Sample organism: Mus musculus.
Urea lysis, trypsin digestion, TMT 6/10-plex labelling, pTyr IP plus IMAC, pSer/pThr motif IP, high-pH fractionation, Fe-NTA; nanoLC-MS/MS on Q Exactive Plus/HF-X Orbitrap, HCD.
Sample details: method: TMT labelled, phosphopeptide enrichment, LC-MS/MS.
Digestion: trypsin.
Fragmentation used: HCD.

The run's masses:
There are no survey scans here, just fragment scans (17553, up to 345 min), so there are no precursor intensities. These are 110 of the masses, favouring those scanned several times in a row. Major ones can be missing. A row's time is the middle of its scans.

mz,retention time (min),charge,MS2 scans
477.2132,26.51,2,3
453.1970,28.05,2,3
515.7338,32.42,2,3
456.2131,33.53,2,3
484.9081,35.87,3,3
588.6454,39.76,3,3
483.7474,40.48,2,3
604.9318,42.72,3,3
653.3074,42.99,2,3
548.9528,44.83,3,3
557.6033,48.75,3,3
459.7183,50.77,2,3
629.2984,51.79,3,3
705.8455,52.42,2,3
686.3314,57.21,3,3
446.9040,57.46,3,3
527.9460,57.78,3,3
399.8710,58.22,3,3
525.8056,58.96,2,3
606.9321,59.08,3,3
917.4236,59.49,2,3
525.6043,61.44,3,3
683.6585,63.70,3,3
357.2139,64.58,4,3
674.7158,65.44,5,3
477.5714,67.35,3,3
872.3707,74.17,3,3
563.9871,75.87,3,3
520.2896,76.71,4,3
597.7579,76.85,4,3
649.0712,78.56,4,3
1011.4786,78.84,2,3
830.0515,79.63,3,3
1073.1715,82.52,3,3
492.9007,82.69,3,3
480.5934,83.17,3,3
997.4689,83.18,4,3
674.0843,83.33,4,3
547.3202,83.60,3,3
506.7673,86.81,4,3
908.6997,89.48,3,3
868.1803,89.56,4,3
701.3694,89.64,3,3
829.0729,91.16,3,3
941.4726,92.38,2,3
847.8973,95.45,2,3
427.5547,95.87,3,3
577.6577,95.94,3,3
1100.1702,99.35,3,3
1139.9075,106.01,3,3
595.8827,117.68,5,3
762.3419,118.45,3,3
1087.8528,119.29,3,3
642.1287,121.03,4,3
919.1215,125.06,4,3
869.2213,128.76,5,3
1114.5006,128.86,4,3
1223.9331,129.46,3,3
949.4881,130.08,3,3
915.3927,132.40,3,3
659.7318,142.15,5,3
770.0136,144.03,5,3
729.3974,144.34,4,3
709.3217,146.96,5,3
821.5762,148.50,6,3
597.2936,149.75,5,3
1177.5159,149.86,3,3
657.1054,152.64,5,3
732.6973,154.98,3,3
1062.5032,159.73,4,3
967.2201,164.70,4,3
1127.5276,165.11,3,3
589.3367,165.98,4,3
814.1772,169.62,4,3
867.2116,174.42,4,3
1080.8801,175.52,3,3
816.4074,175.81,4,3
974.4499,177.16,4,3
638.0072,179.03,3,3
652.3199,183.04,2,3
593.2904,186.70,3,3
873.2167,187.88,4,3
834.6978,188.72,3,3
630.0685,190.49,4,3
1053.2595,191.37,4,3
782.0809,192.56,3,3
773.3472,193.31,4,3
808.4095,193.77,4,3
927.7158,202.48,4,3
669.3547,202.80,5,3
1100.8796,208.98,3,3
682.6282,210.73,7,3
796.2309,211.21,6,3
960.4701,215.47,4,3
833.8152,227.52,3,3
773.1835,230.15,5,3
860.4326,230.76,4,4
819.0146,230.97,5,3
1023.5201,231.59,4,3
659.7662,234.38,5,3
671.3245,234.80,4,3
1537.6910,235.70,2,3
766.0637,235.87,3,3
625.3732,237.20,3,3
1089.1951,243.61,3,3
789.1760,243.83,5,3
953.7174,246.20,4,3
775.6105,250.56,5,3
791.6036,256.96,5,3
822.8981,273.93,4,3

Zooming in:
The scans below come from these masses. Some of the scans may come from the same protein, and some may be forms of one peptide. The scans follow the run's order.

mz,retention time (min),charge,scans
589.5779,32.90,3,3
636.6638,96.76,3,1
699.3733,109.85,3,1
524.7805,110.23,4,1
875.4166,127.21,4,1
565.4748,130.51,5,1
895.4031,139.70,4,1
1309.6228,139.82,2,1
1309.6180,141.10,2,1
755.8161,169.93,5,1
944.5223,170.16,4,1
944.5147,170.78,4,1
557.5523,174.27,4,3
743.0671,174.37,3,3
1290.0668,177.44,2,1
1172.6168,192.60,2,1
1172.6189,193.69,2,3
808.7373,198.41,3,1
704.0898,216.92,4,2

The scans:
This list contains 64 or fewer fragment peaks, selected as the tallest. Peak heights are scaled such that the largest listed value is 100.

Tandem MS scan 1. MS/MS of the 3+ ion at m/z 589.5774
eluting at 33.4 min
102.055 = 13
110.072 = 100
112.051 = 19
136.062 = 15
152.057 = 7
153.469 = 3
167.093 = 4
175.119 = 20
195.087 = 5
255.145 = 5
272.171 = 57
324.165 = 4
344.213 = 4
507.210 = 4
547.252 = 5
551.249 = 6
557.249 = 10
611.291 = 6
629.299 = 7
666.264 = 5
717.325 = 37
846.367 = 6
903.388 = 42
Suggested sequence: [TMT6plex]-NEEDEGHSNSS[Phospho]PR (85%); or [TMT6plex]-NEEDEGHS[Phospho]NSSPR (10%); or [TMT6plex]-NEEDEGHSNS[Phospho]SPR (5%)
Protein: Heterogeneous nuclear ribonucleoprotein D0 (Hnrnpd, Q60668)
Identified fragments for the leading candidate: 175.12 (y1), 272.17 (y2), 344.21 (b1), 717.33 (b4), 846.37 (b5), 903.39 (b6), 255.15 (y2-NH3), 629.30 (y6-H3PO4), 167.09 (int GH-CO), 195.09 (int GH), 102.06 (imm(E)), 110.07 (imm(H))

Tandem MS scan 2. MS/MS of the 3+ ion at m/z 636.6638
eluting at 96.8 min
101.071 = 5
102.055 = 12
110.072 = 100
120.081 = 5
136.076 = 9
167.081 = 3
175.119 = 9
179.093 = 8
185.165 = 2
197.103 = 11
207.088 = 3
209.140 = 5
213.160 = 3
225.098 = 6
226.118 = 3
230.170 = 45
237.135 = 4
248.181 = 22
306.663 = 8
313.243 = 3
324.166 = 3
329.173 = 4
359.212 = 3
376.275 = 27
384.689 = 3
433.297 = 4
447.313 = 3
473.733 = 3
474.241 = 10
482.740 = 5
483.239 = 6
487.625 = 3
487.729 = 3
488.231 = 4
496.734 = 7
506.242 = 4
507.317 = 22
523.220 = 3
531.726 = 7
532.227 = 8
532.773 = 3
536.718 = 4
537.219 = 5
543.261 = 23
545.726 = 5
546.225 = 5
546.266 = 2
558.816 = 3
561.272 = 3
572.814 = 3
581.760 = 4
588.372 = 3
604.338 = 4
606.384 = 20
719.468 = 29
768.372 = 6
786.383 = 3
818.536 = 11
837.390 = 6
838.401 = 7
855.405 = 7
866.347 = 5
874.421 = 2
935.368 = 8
Suggested sequence: [TMT6plex]-EDS[Phospho]PQSHVLVMK[TMT6plex] (95%); or [TMT6plex]-EDSPQS[Phospho]HVLVMK[TMT6plex] (5%)
Protein: Sodium/potassium-transporting ATPase subunit alpha-2 (Atp1a2, Q6PIE5)
Identified fragments for the leading candidate: 376.28 (y1), 507.32 (y2), 606.38 (y3), 719.47 (y4), 818.54 (y5), 359.21 (b1), 474.24 (b2), 866.35 (b5), 545.73 (b7++), 588.37 (y3-H2O), 543.26 (b3-H3PO4), 768.37 (b5-H3PO4), 855.41 (b6-H3PO4), 935.37 (b6-H2O), 496.73 (b7-H3PO4++), 536.72 (b7-H2O++), 546.27 (b8-H3PO4++), 185.17 (int VL-CO), 197.10 (int SH-CO), 207.09 (int SH-H2O), 209.14 (int HV-CO), 213.16 (int VL), 225.10 (int SH), 226.12 (int PQ), 237.14 (int HV), 324.17 (int SHV), 101.07 (imm(Q)), 102.06 (imm(E)), 110.07 (imm(H)), 230.17 (cleaved tag), 537.22 (b7-H2O++ isotope), 546.23 (b7++ isotope)

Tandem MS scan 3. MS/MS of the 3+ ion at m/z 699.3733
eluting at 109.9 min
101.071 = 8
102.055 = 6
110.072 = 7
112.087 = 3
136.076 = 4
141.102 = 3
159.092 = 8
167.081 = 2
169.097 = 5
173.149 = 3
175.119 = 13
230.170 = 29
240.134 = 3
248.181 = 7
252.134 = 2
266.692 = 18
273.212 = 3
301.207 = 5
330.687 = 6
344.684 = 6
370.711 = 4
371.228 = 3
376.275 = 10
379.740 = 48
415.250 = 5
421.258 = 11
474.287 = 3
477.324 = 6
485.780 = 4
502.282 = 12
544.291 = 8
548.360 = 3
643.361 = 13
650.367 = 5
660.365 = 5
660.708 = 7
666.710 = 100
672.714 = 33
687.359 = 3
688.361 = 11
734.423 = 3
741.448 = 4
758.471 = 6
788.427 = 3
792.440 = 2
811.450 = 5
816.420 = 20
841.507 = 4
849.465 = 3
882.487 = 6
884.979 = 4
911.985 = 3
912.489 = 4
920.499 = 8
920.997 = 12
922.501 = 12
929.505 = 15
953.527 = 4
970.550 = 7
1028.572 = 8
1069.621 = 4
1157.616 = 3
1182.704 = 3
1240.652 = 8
Suggested sequence: [TMT6plex]-ANSWQLVET[Phospho]PEK[TMT6plex]R (99%)
Protein: Disks large-associated protein 4 (Dlgap4, B1AZP2)
Identified fragments: 175.12 (y1), 266.69 (y2++), 758.47 (y4), 379.74 (y4++), 301.21 (b1), 415.25 (b2), 502.28 (b3), 688.36 (b4), 816.42 (b5), 929.51 (b6), 1028.57 (b7), 1157.62 (b8), 741.45 (y4-NH3), 371.23 (y4-NH3++), 841.51 (y5-H3PO4), 421.26 (y5-H3PO4++), 970.55 (y6-H3PO4), 485.78 (y6-H3PO4++), 1069.62 (y7-H3PO4), 1182.70 (y8-H3PO4), 792.44 (y11-H3PO4++), 849.47 (y12-H3PO4++), 1240.65 (b9-H3PO4), 273.21 (a1), 474.29 (a3), 660.37 (a4), 788.43 (a5), 666.71 (prec-H3PO4+++), 101.07 (imm(Q)), 102.06 (imm(E)), 112.09 (imm(R-NH3)), 159.09 (imm(W)), 230.17 (cleaved tag)

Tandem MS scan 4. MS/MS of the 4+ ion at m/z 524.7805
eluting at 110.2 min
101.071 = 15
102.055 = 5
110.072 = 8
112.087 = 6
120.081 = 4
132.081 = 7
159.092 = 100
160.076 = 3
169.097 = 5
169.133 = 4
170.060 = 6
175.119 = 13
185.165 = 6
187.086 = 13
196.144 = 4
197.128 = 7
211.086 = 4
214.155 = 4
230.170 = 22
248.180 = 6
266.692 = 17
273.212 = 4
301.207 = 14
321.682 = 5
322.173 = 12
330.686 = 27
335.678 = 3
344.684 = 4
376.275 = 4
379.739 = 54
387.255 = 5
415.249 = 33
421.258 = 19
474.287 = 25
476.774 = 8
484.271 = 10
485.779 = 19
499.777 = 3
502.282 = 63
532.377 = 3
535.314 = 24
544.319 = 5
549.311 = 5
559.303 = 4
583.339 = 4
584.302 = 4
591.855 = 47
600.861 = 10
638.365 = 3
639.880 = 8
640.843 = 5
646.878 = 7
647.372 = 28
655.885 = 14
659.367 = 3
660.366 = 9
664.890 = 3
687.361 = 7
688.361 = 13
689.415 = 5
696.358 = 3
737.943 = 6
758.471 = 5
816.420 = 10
Same neutral mass as scan 3, in a different charge state and at about the same time. Shared peaks include that scan's b2, b3, b4, b5, y1, y2++, y4 and y4++.
Suggested sequence: [TMT6plex]-ANSWQLVET[Phospho]PEK[TMT6plex]R (99%)
Protein: Disks large-associated protein 4 (Dlgap4, B1AZP2)
Identified fragments: 175.12 (y1), 532.38 (y2), 266.69 (y2++), 758.47 (y4), 379.74 (y4++), 584.30 (y7++), 640.84 (y8++), 301.21 (b1), 415.25 (b2), 502.28 (b3), 688.36 (b4), 816.42 (b5), 421.26 (y5-H3PO4++), 485.78 (y6-H3PO4++), 535.31 (y7-H3PO4++), 591.86 (y8-H3PO4++), 655.89 (y9-H3PO4++), 696.36 (y9-NH3++), 484.27 (b3-H2O), 273.21 (a1), 387.26 (a2), 474.29 (a3), 660.37 (a4), 101.07 (imm(Q)), 102.06 (imm(E)), 112.09 (imm(R-NH3)), 159.09 (imm(W)), 230.17 (cleaved tag)

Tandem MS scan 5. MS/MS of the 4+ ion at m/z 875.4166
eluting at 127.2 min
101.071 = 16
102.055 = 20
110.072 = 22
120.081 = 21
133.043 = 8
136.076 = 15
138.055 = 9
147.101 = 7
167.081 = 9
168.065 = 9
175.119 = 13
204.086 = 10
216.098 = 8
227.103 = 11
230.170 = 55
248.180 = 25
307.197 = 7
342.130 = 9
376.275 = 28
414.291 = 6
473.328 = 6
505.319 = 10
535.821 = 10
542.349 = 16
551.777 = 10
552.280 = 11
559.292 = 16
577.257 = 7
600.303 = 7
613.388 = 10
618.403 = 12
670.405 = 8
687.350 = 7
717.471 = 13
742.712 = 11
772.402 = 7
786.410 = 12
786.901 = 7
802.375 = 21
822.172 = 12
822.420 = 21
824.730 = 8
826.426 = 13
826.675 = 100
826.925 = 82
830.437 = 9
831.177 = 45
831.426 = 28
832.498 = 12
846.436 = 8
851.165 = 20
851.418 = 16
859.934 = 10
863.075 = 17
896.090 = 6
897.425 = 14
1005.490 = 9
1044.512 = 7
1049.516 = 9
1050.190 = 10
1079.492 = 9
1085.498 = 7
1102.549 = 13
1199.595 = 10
Suggested sequence: [TMT6plex]-AIQAGC[Carbamidomethyl]S[Phospho]QEEDSVSLQSLSPPPSTGSLSNSR (35%); or [TMT6plex]-AIQAGC[Carbamidomethyl]SQEEDSVSLQSLS[Phospho]PPPSTGSLSNSR (30%); or [TMT6plex]-AIQAGC[Carbamidomethyl]SQEEDS[Phospho]VSLQSLSPPPSTGSLSNSR (10%); or [TMT6plex]-AIQAGC[Carbamidomethyl]SQEEDSVSLQS[Phospho]LSPPPSTGSLSNSR (10%)
Protein: Disks large-associated protein 4 (Dlgap4, B1AZP2), if the peptide is right
Identified fragments for the leading candidate: 175.12 (y1), 1005.49 (y10), 1102.55 (y11), 551.78 (y11++), 1199.60 (y12), 600.30 (y12++), 414.29 (b2), 542.35 (b3), 613.39 (b4), 670.41 (b5), 830.44 (b6), 1049.52 (y21-H2O++), 101.07 (imm(Q)), 102.06 (imm(E)), 133.04 (imm(C(cam))), 230.17 (cleaved tag), 552.28 (y11++ isotope)

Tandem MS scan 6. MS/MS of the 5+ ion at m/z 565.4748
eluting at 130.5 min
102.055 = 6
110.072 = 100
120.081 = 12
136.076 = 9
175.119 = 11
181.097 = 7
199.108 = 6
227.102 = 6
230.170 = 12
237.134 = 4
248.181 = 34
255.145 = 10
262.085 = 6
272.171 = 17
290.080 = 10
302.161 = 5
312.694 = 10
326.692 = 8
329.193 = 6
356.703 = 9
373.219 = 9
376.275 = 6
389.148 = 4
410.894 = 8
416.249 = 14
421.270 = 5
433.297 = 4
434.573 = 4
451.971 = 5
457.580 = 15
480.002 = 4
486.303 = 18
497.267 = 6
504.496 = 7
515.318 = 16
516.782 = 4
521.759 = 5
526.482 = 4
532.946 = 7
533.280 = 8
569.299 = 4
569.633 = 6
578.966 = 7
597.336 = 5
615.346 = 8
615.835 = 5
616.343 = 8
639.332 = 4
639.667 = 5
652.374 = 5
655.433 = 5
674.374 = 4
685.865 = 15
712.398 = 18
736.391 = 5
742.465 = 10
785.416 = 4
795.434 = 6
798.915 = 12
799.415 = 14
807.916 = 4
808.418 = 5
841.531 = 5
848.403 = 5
Suggested sequence: unidentified

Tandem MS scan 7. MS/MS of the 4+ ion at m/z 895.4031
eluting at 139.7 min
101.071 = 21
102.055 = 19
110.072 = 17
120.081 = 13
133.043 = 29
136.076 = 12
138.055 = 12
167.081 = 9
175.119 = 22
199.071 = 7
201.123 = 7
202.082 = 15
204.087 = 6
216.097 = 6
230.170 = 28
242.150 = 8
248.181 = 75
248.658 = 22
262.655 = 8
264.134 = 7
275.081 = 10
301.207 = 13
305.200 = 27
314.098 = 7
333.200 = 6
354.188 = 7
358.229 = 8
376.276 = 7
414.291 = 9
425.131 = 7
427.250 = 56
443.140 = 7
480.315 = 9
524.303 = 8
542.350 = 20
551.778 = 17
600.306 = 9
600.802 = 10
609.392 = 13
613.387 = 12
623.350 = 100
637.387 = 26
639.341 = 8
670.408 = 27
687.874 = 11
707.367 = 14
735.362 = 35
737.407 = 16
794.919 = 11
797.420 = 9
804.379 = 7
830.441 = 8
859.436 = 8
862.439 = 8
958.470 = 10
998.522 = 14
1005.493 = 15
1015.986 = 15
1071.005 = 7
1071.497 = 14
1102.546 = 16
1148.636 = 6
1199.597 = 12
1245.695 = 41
Suggested sequence: [TMT6plex]-AIQAGC[Carbamidomethyl]S[Phospho]QEEDSVSLQSLS[Phospho]PPPSTGSLSNSR (25%); or [TMT6plex]-AIQAGC[Carbamidomethyl]S[Phospho]QEEDS[Phospho]VSLQSLSPPPSTGSLSNSR (15%); or [TMT6plex]-AIQAGC[Carbamidomethyl]S[Phospho]QEEDSVS[Phospho]LQSLSPPPSTGSLSNSR (10%); or [TMT6plex]-AIQAGC[Carbamidomethyl]S[Phospho]QEEDSVSLQS[Phospho]LSPPPSTGSLSNSR (10%)
Protein: Disks large-associated protein 4 (Dlgap4, B1AZP2), if the peptide is right
Identified fragments for the leading candidate: 175.12 (y1), 1005.49 (y10), 1102.55 (y11), 551.78 (y11++), 1199.60 (y12), 600.31 (y12++), 301.21 (b1), 414.29 (b2), 542.35 (b3), 613.39 (b4), 670.41 (b5), 830.44 (b6), 804.38 (y8-NH3), 101.07 (imm(Q)), 102.06 (imm(E)), 133.04 (imm(C(cam))), 230.17 (cleaved tag), 600.80 (y12++ isotope)

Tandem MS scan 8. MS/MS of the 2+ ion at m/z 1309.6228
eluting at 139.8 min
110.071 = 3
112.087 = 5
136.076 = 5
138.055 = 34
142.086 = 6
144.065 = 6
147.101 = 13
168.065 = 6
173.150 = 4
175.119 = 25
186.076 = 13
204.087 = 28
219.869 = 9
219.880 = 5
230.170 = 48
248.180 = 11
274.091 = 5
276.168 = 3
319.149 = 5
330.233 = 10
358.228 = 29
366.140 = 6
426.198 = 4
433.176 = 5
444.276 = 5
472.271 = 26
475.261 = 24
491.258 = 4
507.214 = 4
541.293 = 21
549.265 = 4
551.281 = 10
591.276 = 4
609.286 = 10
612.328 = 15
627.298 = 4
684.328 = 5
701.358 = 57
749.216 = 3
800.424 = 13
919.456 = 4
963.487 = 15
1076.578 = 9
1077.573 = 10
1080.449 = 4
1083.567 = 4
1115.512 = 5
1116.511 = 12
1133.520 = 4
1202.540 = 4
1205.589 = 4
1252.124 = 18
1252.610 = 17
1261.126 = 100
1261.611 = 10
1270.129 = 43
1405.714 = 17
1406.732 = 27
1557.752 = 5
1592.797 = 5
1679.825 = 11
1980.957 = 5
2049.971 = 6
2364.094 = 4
Suggested sequence: [TMT6plex]-QNS[Phospho]ATESADSIEIYVPEAQTR (95%)
Protein: Disks large-associated protein 4 (Dlgap4, B1AZP2)
Identified fragments: 175.12 (y1), 276.17 (y2), 475.26 (y4), 701.36 (y6), 800.42 (y7), 963.49 (y8), 1076.58 (y9), 358.23 (b1), 472.27 (b2), 684.33 (y6-NH3), 541.29 (b3-H3PO4), 612.33 (b4-H3PO4), 1080.45 (b8-H2O), 1115.51 (b9-H3PO4), 1202.54 (b10-H3PO4), 1557.75 (b13-H3PO4), 330.23 (a1), 444.28 (a2), 426.20 (int PEAQ), 112.09 (imm(R-NH3)), 136.08 (imm(Y)), 230.17 (cleaved tag), 1077.57 (y9 isotope)

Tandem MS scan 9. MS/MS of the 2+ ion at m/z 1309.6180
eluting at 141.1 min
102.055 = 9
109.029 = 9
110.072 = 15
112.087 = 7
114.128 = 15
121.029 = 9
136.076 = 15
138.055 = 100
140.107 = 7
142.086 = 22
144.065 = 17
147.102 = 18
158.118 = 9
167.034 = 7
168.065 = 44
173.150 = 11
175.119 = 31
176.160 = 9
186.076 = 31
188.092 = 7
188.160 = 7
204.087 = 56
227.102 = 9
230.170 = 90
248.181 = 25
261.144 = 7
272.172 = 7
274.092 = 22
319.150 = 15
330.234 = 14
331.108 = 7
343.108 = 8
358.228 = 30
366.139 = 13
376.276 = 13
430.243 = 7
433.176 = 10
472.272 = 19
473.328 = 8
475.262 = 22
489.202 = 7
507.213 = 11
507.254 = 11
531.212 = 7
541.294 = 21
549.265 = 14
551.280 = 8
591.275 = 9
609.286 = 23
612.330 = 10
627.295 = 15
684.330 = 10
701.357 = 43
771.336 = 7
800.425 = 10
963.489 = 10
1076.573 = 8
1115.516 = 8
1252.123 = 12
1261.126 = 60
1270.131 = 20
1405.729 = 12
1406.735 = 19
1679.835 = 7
Same precursor as scan 8. The peaks in common include that scan's b1, b2, y1, y4, y6, y7, y8 and y9.
Suggested sequence: [TMT6plex]-QNS[Phospho]ATESADSIEIYVPEAQTR (90%); or [TMT6plex]-QNSAT[Phospho]ESADSIEIYVPEAQTR (5%)
Protein: Disks large-associated protein 4 (Dlgap4, B1AZP2)
Identified fragments for the leading candidate: 175.12 (y1), 475.26 (y4), 701.36 (y6), 800.43 (y7), 963.49 (y8), 1076.57 (y9), 1405.73 (y12), 358.23 (b1), 472.27 (b2), 684.33 (y6-NH3), 541.29 (b3-H3PO4), 612.33 (b4-H3PO4), 1115.52 (b9-H3PO4), 330.23 (a1), 102.06 (imm(E)), 112.09 (imm(R-NH3)), 136.08 (imm(Y)), 230.17 (cleaved tag), 1406.74 (y12 isotope)

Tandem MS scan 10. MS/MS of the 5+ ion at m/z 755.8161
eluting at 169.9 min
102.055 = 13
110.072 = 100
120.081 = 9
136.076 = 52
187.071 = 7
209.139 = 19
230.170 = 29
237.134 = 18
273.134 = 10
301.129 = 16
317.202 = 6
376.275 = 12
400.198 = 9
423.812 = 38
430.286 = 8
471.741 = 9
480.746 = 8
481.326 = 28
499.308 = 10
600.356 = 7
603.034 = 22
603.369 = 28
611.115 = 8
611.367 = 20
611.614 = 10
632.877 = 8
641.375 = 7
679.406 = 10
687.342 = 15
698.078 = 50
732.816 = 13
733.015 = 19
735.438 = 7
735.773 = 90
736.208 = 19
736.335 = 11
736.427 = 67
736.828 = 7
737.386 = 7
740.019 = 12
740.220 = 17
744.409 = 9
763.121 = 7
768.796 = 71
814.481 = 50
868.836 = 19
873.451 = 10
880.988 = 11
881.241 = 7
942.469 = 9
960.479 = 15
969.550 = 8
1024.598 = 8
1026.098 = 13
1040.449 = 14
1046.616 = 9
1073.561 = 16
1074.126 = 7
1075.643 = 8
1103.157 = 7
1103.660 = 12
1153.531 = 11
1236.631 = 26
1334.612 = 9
Suggested sequence: [TMT6plex]-SLS[Phospho]TSGESLYHVLGLDK[TMT6plex]NATSDDIK[TMT6plex]K[TMT6plex] (75%); or [TMT6plex]-SLST[Phospho]SGESLYHVLGLDK[TMT6plex]NATSDDIK[TMT6plex]K[TMT6plex] (15%); or [TMT6plex]-SLSTS[Phospho]GESLYHVLGLDK[TMT6plex]NATSDDIK[TMT6plex]K[TMT6plex] (10%)
Protein: DnaJ homolog subfamily C member 5 (Dnajc5, P60904)
Identified fragments for the leading candidate: 376.28 (y1), 423.81 (y3++), 481.33 (y4++), 632.88 (y7++), 603.03 (y10+++), 641.38 (y11+++), 1046.62 (y13++), 698.08 (y13+++), 1103.16 (y14++), 735.77 (y14+++), 768.80 (y15+++), 814.48 (y16+++), 868.84 (y17+++), 317.20 (b1), 430.29 (b2), 1334.61 (b10), 736.34 (b11++), 499.31 (b3-H3PO4), 600.36 (b4-H3PO4), 744.41 (b6-H3PO4), 873.45 (b7-H3PO4), 960.48 (b8-H3PO4), 1040.45 (b8-H2O), 1073.56 (b9-H3PO4), 1153.53 (b9-H2O), 1236.63 (b10-H3PO4), 687.34 (b11-H3PO4++), 187.07 (int GE), 209.14 (int HV-CO), 237.13 (int HV), 273.13 (int YH-CO), 301.13 (int YH), 400.20 (int YHV), 102.06 (imm(E)), 110.07 (imm(H)), 136.08 (imm(Y)), 230.17 (cleaved tag), 603.37 (y10+++ isotope), 1103.66 (y14++ isotope)

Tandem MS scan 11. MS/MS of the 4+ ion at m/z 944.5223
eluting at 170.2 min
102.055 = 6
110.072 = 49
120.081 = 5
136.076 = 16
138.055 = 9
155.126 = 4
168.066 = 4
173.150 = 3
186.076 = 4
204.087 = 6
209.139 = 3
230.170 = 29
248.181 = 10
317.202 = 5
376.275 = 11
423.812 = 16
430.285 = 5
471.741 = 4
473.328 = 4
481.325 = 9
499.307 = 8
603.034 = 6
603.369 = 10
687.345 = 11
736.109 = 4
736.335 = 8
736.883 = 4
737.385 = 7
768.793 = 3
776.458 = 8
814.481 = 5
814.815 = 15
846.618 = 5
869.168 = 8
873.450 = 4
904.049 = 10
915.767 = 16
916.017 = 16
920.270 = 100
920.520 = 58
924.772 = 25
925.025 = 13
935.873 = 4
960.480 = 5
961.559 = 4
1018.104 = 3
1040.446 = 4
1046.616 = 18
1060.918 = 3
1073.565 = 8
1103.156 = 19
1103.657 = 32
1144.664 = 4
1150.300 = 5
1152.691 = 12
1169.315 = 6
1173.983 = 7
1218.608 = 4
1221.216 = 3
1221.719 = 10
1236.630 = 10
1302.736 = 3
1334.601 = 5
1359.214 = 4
Suggested sequence: [TMT6plex]-SLS[Phospho]TSGESLYHVLGLDK[TMT6plex]NATSDDIK[TMT6plex]K[TMT6plex] (75%); or [TMT6plex]-SLST[Phospho]SGESLYHVLGLDK[TMT6plex]NATSDDIK[TMT6plex]K[TMT6plex] (10%); or [TMT6plex]-SLSTS[Phospho]GESLYHVLGLDK[TMT6plex]NATSDDIK[TMT6plex]K[TMT6plex] (10%)
Protein: DnaJ homolog subfamily C member 5 (Dnajc5, P60904)
Identified fragments for the leading candidate: 376.28 (y1), 846.62 (y3), 423.81 (y3++), 481.33 (y4++), 904.05 (y10++), 603.03 (y10+++), 961.56 (y11++), 1018.10 (y12++), 1046.62 (y13++), 1103.16 (y14++), 1152.69 (y15++), 768.79 (y15+++), 1221.22 (y16++), 814.48 (y16+++), 317.20 (b1), 430.29 (b2), 1334.60 (b10), 736.34 (b11++), 499.31 (b3-H3PO4), 873.45 (b7-H3PO4), 960.48 (b8-H3PO4), 1040.45 (b8-H2O), 1073.57 (b9-H3PO4), 1236.63 (b10-H3PO4), 687.35 (b11-H3PO4++), 736.88 (b12-H3PO4++), 102.06 (imm(E)), 110.07 (imm(H)), 136.08 (imm(Y)), 230.17 (cleaved tag), 603.37 (y10+++ isotope), 1103.66 (y14++ isotope)

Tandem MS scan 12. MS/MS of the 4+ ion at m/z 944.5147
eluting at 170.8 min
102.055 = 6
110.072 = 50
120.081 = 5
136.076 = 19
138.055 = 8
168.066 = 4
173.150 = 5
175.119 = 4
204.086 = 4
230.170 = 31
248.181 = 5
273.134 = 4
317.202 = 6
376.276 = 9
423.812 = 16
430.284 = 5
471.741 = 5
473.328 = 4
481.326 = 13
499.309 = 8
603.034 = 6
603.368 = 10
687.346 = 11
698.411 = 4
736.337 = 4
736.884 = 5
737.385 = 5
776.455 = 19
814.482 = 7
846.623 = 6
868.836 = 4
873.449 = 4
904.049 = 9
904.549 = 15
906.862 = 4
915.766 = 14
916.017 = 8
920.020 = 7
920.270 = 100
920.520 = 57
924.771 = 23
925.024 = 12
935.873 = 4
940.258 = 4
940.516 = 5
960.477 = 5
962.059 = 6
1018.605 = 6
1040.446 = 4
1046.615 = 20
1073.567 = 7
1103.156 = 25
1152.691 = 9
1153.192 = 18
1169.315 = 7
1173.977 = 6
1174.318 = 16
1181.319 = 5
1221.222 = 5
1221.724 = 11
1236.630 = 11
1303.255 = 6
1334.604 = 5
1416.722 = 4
Suggested sequence: [TMT6plex]-SLS[Phospho]TSGESLYHVLGLDK[TMT6plex]NATSDDIK[TMT6plex]K[TMT6plex] (75%); or [TMT6plex]-SLST[Phospho]SGESLYHVLGLDK[TMT6plex]NATSDDIK[TMT6plex]K[TMT6plex] (10%); or [TMT6plex]-SLSTS[Phospho]GESLYHVLGLDK[TMT6plex]NATSDDIK[TMT6plex]K[TMT6plex] (10%)
Protein: DnaJ homolog subfamily C member 5 (Dnajc5, P60904)
Identified fragments for the leading candidate: 376.28 (y1), 846.62 (y3), 423.81 (y3++), 481.33 (y4++), 904.05 (y10++), 603.03 (y10+++), 1046.62 (y13++), 1103.16 (y14++), 1152.69 (y15++), 1221.22 (y16++), 814.48 (y16+++), 868.84 (y17+++), 317.20 (b1), 430.28 (b2), 1334.60 (b10), 736.34 (b11++), 499.31 (b3-H3PO4), 873.45 (b7-H3PO4), 960.48 (b8-H3PO4), 1040.45 (b8-H2O), 1073.57 (b9-H3PO4), 1236.63 (b10-H3PO4), 687.35 (b11-H3PO4++), 736.88 (b12-H3PO4++), 920.02 (prec-H3PO4++++), 940.26 (prec-NH3++++), 102.06 (imm(E)), 110.07 (imm(H)), 136.08 (imm(Y)), 230.17 (cleaved tag), 603.37 (y10+++ isotope), 737.39 (b12-H3PO4++ isotope), 904.55 (y10++ isotope), 940.52 (prec-NH3++++ isotope), 1153.19 (y15++ isotope), 1221.72 (y16++ isotope)

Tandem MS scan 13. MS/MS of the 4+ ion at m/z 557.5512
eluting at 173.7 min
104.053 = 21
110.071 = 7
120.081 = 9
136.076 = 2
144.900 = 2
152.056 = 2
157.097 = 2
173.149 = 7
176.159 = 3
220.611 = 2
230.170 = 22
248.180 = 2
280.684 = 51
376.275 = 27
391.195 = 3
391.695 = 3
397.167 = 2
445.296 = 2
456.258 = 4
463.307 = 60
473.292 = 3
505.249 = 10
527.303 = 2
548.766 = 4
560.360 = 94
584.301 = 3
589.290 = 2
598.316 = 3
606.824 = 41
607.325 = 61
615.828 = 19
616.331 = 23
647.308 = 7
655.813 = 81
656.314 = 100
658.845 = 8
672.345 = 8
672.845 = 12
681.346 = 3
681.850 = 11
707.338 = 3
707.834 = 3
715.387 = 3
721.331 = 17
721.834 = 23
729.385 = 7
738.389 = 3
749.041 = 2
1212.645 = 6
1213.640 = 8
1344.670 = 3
Suggested sequence: [TMT6plex]-S[Phospho]LDRLDSVDMLLPSK[TMT6plex] (99%)
Protein: Disks large-associated protein 4 (Dlgap4, B1AZP2)
Identified fragments: 376.28 (y1), 463.31 (y2), 560.36 (y3), 280.68 (y3++), 397.17 (b1), 391.20 (b4++), 505.25 (b6++), 548.77 (b7++), 655.81 (b9++), 721.33 (b10++), 445.30 (y2-H2O), 658.85 (y10-NH3++), 715.39 (y11-NH3++), 527.30 (b3-H3PO4), 456.26 (b6-H3PO4++), 589.29 (b8-H2O++), 1212.65 (b9-H3PO4), 606.82 (b9-H3PO4++), 672.35 (b10-H3PO4++), 104.05 (imm(M)), 230.17 (cleaved tag), 607.33 (b9-H3PO4++ isotope), 656.31 (b9++ isotope), 672.85 (b10-H3PO4++ isotope), 721.83 (b10++ isotope), 1213.64 (b9-H3PO4 isotope)

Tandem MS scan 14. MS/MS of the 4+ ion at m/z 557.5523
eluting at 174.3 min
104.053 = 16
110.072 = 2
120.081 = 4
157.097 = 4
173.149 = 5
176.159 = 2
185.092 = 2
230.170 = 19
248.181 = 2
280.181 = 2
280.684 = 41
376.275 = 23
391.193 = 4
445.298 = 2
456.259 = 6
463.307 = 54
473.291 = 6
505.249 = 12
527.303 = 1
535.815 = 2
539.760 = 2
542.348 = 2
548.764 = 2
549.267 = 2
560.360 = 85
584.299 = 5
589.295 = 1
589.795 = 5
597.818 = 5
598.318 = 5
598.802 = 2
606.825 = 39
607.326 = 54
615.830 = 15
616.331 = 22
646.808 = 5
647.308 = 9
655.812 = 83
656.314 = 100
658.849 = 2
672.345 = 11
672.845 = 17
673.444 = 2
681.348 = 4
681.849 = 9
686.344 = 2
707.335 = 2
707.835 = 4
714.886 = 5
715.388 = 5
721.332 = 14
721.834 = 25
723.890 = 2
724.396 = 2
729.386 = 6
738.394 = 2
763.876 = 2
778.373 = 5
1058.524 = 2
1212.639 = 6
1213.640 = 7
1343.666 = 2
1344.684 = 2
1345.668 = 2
Same precursor as scan 13. Shared peaks include scan 13's b6++, b7++, b9++, b10++, y1, y2, y3 and y3++.
Suggested sequence: [TMT6plex]-S[Phospho]LDRLDSVDMLLPSK[TMT6plex] (99%)
Protein: Disks large-associated protein 4 (Dlgap4, B1AZP2)
Identified fragments: 376.28 (y1), 463.31 (y2), 560.36 (y3), 280.68 (y3++), 673.44 (y4), 391.19 (b4++), 505.25 (b6++), 548.76 (b7++), 655.81 (b9++), 721.33 (b10++), 445.30 (y2-H2O), 542.35 (y3-H2O), 658.85 (y10-NH3++), 715.39 (y11-NH3++), 527.30 (b3-H3PO4), 456.26 (b6-H3PO4++), 539.76 (b7-H2O++), 589.30 (b8-H2O++), 1212.64 (b9-H3PO4), 606.83 (b9-H3PO4++), 646.81 (b9-H2O++), 672.35 (b10-H3PO4++), 157.10 (int PS-CO), 185.09 (int PS), 104.05 (imm(M)), 230.17 (cleaved tag), 549.27 (b7++ isotope), 607.33 (b9-H3PO4++ isotope), 656.31 (b9++ isotope), 672.85 (b10-H3PO4++ isotope), 721.83 (b10++ isotope), 1213.64 (b9-H3PO4 isotope)

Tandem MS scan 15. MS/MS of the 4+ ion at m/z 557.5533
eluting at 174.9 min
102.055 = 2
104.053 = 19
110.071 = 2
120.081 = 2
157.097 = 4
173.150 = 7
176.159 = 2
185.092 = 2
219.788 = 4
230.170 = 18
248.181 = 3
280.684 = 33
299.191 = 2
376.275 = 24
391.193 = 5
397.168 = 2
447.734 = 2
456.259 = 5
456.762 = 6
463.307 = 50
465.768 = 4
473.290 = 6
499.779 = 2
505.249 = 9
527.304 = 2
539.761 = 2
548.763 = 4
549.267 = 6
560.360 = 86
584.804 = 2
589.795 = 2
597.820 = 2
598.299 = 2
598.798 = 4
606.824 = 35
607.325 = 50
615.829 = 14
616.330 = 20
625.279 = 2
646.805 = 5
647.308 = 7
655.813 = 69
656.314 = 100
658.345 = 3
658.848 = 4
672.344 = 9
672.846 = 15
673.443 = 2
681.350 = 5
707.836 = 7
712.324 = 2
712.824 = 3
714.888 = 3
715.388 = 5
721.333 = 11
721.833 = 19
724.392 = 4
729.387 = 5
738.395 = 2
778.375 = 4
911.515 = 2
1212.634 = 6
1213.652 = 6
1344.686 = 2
Same precursor as scan 14. Recurring here: that scan's b7++, b9++, b10++, y1, y2, y3, y3++ and y4.
Suggested sequence: [TMT6plex]-S[Phospho]LDRLDSVDMLLPSK[TMT6plex] (99%)
Protein: Disks large-associated protein 4 (Dlgap4, B1AZP2)
Identified fragments: 376.28 (y1), 463.31 (y2), 560.36 (y3), 280.68 (y3++), 673.44 (y4), 397.17 (b1), 625.28 (b3), 391.19 (b4++), 447.73 (b5++), 505.25 (b6++), 548.76 (b7++), 598.30 (b8++), 655.81 (b9++), 721.33 (b10++), 658.85 (y10-NH3++), 715.39 (y11-NH3++), 527.30 (b3-H3PO4), 911.52 (b6-H3PO4), 456.26 (b6-H3PO4++), 499.78 (b7-H3PO4++), 539.76 (b7-H2O++), 1212.63 (b9-H3PO4), 606.82 (b9-H3PO4++), 646.81 (b9-H2O++), 672.34 (b10-H3PO4++), 712.32 (b10-H2O++), 712.82 (b10-NH3++), 157.10 (int PS-CO), 185.09 (int PS), 104.05 (imm(M)), 230.17 (cleaved tag), 607.33 (b9-H3PO4++ isotope), 647.31 (b9-H2O++ isotope), 656.31 (b9++ isotope)

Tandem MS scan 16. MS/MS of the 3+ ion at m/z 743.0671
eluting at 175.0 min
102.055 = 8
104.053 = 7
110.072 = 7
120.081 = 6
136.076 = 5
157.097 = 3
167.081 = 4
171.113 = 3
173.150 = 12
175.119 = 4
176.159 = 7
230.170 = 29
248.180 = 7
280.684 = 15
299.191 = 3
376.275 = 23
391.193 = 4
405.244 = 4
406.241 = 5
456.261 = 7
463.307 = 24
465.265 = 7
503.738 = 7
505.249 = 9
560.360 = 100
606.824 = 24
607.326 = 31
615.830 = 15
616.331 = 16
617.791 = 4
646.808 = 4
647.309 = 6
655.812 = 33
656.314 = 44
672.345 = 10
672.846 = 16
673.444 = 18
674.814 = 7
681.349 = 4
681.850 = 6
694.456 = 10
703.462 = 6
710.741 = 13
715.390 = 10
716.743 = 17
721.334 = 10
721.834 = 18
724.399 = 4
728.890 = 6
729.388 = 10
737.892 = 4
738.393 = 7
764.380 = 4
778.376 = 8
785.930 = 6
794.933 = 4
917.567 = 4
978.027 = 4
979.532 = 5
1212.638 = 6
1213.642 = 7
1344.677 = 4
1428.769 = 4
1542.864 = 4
Same neutral mass as scan 14, in a different charge state. Shared peaks include scan 14's b6++, b9++, b10++, y1, y2, y3, y3++ and y4.
Suggested sequence: [TMT6plex]-S[Phospho]LDRLDSVDMLLPSK[TMT6plex] (98%)
Protein: Disks large-associated protein 4 (Dlgap4, B1AZP2)
Identified fragments: 376.28 (y1), 463.31 (y2), 560.36 (y3), 280.68 (y3++), 673.44 (y4), 917.57 (y6), 391.19 (b4++), 505.25 (b6++), 655.81 (b9++), 721.33 (b10++), 715.39 (y11-NH3++), 456.26 (b6-H3PO4++), 1212.64 (b9-H3PO4), 606.82 (b9-H3PO4++), 646.81 (b9-H2O++), 672.35 (b10-H3PO4++), 728.89 (b11-H3PO4++), 104.05 (imm(M)), 230.17 (cleaved tag), 607.33 (b9-H3PO4++ isotope), 647.31 (b9-H2O++ isotope), 656.31 (b9++ isotope), 672.85 (b10-H3PO4++ isotope), 729.39 (b11-H3PO4++ isotope), 1213.64 (b9-H3PO4 isotope)

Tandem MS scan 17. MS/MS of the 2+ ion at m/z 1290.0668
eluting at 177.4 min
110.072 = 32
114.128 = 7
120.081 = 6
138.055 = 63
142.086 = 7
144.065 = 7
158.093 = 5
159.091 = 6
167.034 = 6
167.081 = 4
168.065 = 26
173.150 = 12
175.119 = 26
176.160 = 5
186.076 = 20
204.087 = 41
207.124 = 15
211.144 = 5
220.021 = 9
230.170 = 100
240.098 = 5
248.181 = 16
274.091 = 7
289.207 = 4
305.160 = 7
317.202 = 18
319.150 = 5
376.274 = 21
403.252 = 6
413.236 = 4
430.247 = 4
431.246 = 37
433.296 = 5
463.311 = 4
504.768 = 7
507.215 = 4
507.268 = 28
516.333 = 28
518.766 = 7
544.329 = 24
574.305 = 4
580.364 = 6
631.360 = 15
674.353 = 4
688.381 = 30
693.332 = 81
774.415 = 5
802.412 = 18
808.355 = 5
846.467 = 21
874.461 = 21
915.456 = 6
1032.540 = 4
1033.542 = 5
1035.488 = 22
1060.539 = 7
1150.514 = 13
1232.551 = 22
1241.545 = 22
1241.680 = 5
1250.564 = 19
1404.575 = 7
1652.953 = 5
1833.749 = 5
Suggested sequence: [TMT6plex]-SNISGWWSS[Phospho]DDNLDGEGGAFR (50%); or [TMT6plex]-SNISGWWS[Phospho]SDDNLDGEGGAFR (45%)
Protein: Disks large-associated protein 4 (Dlgap4, B1AZP2)
Identified fragments for the leading candidate: 175.12 (y1), 507.27 (y5), 693.33 (y7), 808.36 (y8), 1035.49 (y10), 1150.51 (y11), 317.20 (b1), 431.25 (b2), 544.33 (b3), 631.36 (b4), 688.38 (b5), 874.46 (b6), 1060.54 (b7), 158.09 (y1-NH3), 305.16 (y2-NH3), 413.24 (b2-H2O), 289.21 (a1), 403.25 (a2), 516.33 (a3), 846.47 (a6), 1032.54 (a7), 120.08 (imm(F)), 159.09 (imm(W)), 230.17 (cleaved tag), 1033.54 (a7 isotope)

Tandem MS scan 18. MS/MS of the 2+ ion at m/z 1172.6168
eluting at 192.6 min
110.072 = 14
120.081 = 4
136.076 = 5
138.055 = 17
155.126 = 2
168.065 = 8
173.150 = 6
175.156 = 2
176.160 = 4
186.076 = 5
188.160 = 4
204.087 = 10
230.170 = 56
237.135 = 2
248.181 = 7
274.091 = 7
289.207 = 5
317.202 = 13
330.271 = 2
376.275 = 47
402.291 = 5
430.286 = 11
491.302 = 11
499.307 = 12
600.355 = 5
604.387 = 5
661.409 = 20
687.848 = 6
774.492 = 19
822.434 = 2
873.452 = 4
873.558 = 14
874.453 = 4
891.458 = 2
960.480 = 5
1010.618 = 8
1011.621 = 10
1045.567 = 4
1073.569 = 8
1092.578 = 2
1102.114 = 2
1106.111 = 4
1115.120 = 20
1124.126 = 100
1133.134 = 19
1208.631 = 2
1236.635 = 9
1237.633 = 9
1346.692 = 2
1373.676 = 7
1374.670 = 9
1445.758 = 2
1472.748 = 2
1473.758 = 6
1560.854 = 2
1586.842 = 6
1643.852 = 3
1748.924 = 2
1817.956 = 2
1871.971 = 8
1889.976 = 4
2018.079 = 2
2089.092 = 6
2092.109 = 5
Suggested sequence: [TMT6plex]-SLSTSGES[Phospho]LYHVLGLDK[TMT6plex] (50%); or [TMT6plex]-SLS[Phospho]TSGESLYHVLGLDK[TMT6plex] (35%); or [TMT6plex]-SLST[Phospho]SGESLYHVLGLDK[TMT6plex] (5%); or [TMT6plex]-SLSTS[Phospho]GESLYHVLGLDK[TMT6plex] (5%)
Protein: DnaJ homolog subfamily C member 5 (Dnajc5, P60904)
Identified fragments for the leading candidate: 376.28 (y1), 491.30 (y2), 604.39 (y3), 661.41 (y4), 774.49 (y5), 873.56 (y6), 1010.62 (y7), 317.20 (b1), 430.29 (b2), 891.46 (b7), 499.31 (b3-H2O), 600.36 (b4-H2O), 873.45 (b7-H2O), 960.48 (b8-H3PO4), 1073.57 (b9-H3PO4), 1236.64 (b10-H3PO4), 1472.75 (b12-H3PO4), 289.21 (a1), 402.29 (a2), 110.07 (imm(H)), 136.08 (imm(Y)), 230.17 (cleaved tag), 1011.62 (y7 isotope), 1237.63 (b10-H3PO4 isotope)

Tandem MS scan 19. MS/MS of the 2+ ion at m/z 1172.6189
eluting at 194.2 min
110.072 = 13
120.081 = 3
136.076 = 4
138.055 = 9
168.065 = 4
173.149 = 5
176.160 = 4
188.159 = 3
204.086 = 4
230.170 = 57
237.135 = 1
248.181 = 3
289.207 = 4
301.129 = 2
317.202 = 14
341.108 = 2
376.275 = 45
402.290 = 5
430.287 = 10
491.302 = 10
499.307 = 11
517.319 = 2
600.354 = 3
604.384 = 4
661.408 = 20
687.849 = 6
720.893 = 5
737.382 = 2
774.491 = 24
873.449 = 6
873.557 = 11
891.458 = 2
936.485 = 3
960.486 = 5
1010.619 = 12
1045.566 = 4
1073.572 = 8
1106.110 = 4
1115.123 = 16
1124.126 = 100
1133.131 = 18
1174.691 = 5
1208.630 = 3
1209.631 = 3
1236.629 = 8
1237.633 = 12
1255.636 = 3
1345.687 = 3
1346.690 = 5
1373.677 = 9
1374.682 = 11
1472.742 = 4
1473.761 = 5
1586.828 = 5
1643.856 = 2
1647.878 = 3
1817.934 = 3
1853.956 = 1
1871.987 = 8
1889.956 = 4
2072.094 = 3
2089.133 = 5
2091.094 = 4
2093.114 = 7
Suggested sequence: [TMT6plex]-SLSTSGES[Phospho]LYHVLGLDK[TMT6plex] (60%); or [TMT6plex]-SLST[Phospho]SGESLYHVLGLDK[TMT6plex] (20%); or [TMT6plex]-SLSTS[Phospho]GESLYHVLGLDK[TMT6plex] (15%)
Protein: DnaJ homolog subfamily C member 5 (Dnajc5, P60904)
Identified fragments for the leading candidate: 376.28 (y1), 491.30 (y2), 604.38 (y3), 661.41 (y4), 774.49 (y5), 873.56 (y6), 1010.62 (y7), 317.20 (b1), 430.29 (b2), 517.32 (b3), 891.46 (b7), 499.31 (b3-H2O), 600.35 (b4-H2O), 873.45 (b7-H2O), 960.49 (b8-H3PO4), 1073.57 (b9-H3PO4), 1236.63 (b10-H3PO4), 1373.68 (b11-H3PO4), 289.21 (a1), 402.29 (a2), 237.14 (int HV), 301.13 (int YH), 110.07 (imm(H)), 136.08 (imm(Y)), 230.17 (cleaved tag), 1237.63 (b10-H3PO4 isotope), 1374.68 (b11-H3PO4 isotope)

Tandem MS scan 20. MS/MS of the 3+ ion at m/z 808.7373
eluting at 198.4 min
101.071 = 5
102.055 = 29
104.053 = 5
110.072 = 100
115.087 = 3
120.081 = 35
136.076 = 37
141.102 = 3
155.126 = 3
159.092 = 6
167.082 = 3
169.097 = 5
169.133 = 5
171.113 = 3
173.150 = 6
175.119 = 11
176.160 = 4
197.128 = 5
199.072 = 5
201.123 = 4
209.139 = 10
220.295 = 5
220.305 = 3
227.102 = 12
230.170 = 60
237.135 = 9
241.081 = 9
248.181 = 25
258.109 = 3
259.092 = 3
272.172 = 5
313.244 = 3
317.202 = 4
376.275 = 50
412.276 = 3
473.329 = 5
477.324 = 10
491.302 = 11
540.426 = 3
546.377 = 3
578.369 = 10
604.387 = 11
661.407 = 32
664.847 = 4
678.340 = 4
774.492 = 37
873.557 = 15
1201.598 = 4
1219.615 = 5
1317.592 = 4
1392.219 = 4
Suggested sequence: [TMT6plex]-SLS[Phospho]TSGES[Phospho]LYHVLGLDK[TMT6plex] (20%); or [TMT6plex]-SLS[Phospho]TS[Phospho]GESLYHVLGLDK[TMT6plex] (15%); or [TMT6plex]-SLS[Phospho]T[Phospho]SGESLYHVLGLDK[TMT6plex] (10%); or [TMT6plex]-SLST[Phospho]SGES[Phospho]LYHVLGLDK[TMT6plex] (10%)
Protein: DnaJ homolog subfamily C member 5 (Dnajc5, P60904), if the peptide is right
Identified fragments for the leading candidate: 376.28 (y1), 491.30 (y2), 604.39 (y3), 661.41 (y4), 774.49 (y5), 873.56 (y6), 317.20 (b1), 412.28 (b2-H2O), 171.11 (int LG), 209.14 (int HV-CO), 237.14 (int HV), 102.06 (imm(E)), 110.07 (imm(H)), 136.08 (imm(Y)), 230.17 (cleaved tag)

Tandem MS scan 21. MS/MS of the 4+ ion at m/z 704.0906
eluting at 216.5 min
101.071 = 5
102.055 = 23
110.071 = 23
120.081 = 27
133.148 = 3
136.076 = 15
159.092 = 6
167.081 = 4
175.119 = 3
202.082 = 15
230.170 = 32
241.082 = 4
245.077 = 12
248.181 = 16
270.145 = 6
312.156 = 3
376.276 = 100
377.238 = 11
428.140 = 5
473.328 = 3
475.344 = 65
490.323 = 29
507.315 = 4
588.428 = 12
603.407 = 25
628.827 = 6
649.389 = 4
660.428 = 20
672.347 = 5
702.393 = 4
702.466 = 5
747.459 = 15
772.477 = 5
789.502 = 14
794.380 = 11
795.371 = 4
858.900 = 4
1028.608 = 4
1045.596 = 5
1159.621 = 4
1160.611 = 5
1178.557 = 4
Suggested sequence: [TMT6plex]-FIIGSVS[Phospho]EDNS[Phospho]EDEISNLVK[TMT6plex] (95%)
Protein: Acetyl-CoA carboxylase 1 (Acaca, Q5SWU9)
Identified fragments: 376.28 (y1), 475.34 (y2), 588.43 (y3), 702.47 (y4), 789.50 (y5), 377.24 (b1), 490.32 (b2), 603.41 (b3), 660.43 (b4), 747.46 (b5), 772.48 (y5-NH3), 507.32 (y7-H2O++), 1159.62 (b9-H3PO4), 202.08 (int SN), 245.08 (int ED), 102.06 (imm(E)), 120.08 (imm(F)), 230.17 (cleaved tag)

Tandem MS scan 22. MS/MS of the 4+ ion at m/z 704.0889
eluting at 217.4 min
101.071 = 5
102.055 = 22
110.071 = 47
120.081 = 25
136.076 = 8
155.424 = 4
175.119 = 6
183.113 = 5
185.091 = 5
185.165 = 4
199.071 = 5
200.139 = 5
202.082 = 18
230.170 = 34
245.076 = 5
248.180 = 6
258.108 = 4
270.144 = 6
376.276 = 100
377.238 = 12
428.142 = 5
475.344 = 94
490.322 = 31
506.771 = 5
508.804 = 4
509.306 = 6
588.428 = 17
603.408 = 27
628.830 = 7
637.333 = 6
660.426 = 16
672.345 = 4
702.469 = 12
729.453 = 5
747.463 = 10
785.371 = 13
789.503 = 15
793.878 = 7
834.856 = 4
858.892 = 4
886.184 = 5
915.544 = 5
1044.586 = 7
The same precursor as scan 21. Shared peaks include scan 21's b3, b4, b5, y1, y2, y3, y4 and y5.
Suggested sequence: [TMT6plex]-FIIGSVS[Phospho]EDNS[Phospho]EDEISNLVK[TMT6plex] (90%); or [TMT6plex]-FIIGS[Phospho]VSEDNS[Phospho]EDEISNLVK[TMT6plex] (10%)
Protein: Acetyl-CoA carboxylase 1 (Acaca, Q5SWU9)
Identified fragments for the leading candidate: 376.28 (y1), 475.34 (y2), 588.43 (y3), 702.47 (y4), 789.50 (y5), 377.24 (b1), 490.32 (b2), 603.41 (b3), 660.43 (b4), 747.46 (b5), 729.45 (b5-H2O), 915.54 (b7-H3PO4), 1044.59 (b8-H3PO4), 202.08 (int SN), 245.08 (int ED), 102.06 (imm(E)), 120.08 (imm(F)), 230.17 (cleaved tag)

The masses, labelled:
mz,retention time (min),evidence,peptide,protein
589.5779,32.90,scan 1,[TMT6plex]-NEEDEGHSNSS[Phospho]PR (site uncertain),Hnrnpd
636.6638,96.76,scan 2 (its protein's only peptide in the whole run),[TMT6plex]-EDS[Phospho]PQSHVLVMK[TMT6plex] (site uncertain),Atp1a2 (rests on one peptide)
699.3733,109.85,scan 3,[TMT6plex]-ANSWQLVET[Phospho]PEK[TMT6plex]R,Dlgap4
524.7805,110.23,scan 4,[TMT6plex]-ANSWQLVET[Phospho]PEK[TMT6plex]R,Dlgap4
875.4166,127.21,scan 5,[TMT6plex]-AIQAGC[Carbamidomethyl]S[Phospho]QEEDSVSLQSLSPPPSTGSLSNSR (only a guess),"Dlgap4, if the peptide is right"
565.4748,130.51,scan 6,unknown,-
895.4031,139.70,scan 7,[TMT6plex]-AIQAGC[Carbamidomethyl]S[Phospho]QEEDSVSLQSLS[Phospho]PPPSTGSLSNSR (only a guess),"Dlgap4, if the peptide is right"
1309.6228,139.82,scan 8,[TMT6plex]-QNS[Phospho]ATESADSIEIYVPEAQTR,Dlgap4
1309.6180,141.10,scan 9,[TMT6plex]-QNS[Phospho]ATESADSIEIYVPEAQTR (site uncertain),Dlgap4
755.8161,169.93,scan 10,[TMT6plex]-SLS[Phospho]TSGESLYHVLGLDK[TMT6plex]NATSDDIK[TMT6plex]K[TMT6plex] (site uncertain),Dnajc5
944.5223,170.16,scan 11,[TMT6plex]-SLS[Phospho]TSGESLYHVLGLDK[TMT6plex]NATSDDIK[TMT6plex]K[TMT6plex] (site uncertain),Dnajc5
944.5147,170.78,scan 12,[TMT6plex]-SLS[Phospho]TSGESLYHVLGLDK[TMT6plex]NATSDDIK[TMT6plex]K[TMT6plex] (site uncertain),Dnajc5
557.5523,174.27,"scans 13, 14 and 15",[TMT6plex]-S[Phospho]LDRLDSVDMLLPSK[TMT6plex],Dlgap4
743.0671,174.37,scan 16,[TMT6plex]-S[Phospho]LDRLDSVDMLLPSK[TMT6plex],Dlgap4
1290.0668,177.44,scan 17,[TMT6plex]-SNISGWWSS[Phospho]DDNLDGEGGAFR (site uncertain),Dlgap4
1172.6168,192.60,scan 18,[TMT6plex]-SLSTSGES[Phospho]LYHVLGLDK[TMT6plex] (site uncertain),Dnajc5
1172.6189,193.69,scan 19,[TMT6plex]-SLSTSGES[Phospho]LYHVLGLDK[TMT6plex] (site uncertain),Dnajc5
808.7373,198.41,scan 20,[TMT6plex]-SLS[Phospho]TSGES[Phospho]LYHVLGLDK[TMT6plex] (only a guess),"Dnajc5, if the peptide is right"
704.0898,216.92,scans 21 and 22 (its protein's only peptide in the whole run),[TMT6plex]-FIIGSVS[Phospho]EDNS[Phospho]EDEISNLVK[TMT6plex],Acaca (rests on one peptide)

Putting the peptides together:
- Scans 3, 4, 8, 9, 13, 14, 15, 16 and 17: 4 peptides of Disks large-associated protein 4 (Dlgap4, B1AZP2). These scans cover residues 199-219, 415-429, 907-919 and 971-991 of its 992 residues. Scans 5 and 7 may belong here too.
- Scans 10, 11, 12, 18 and 19: 2 peptides of DnaJ homolog subfamily C member 5 (Dnajc5, P60904). These scans cover residues 8-33 of its 198 residues. Scan 20 may belong here too.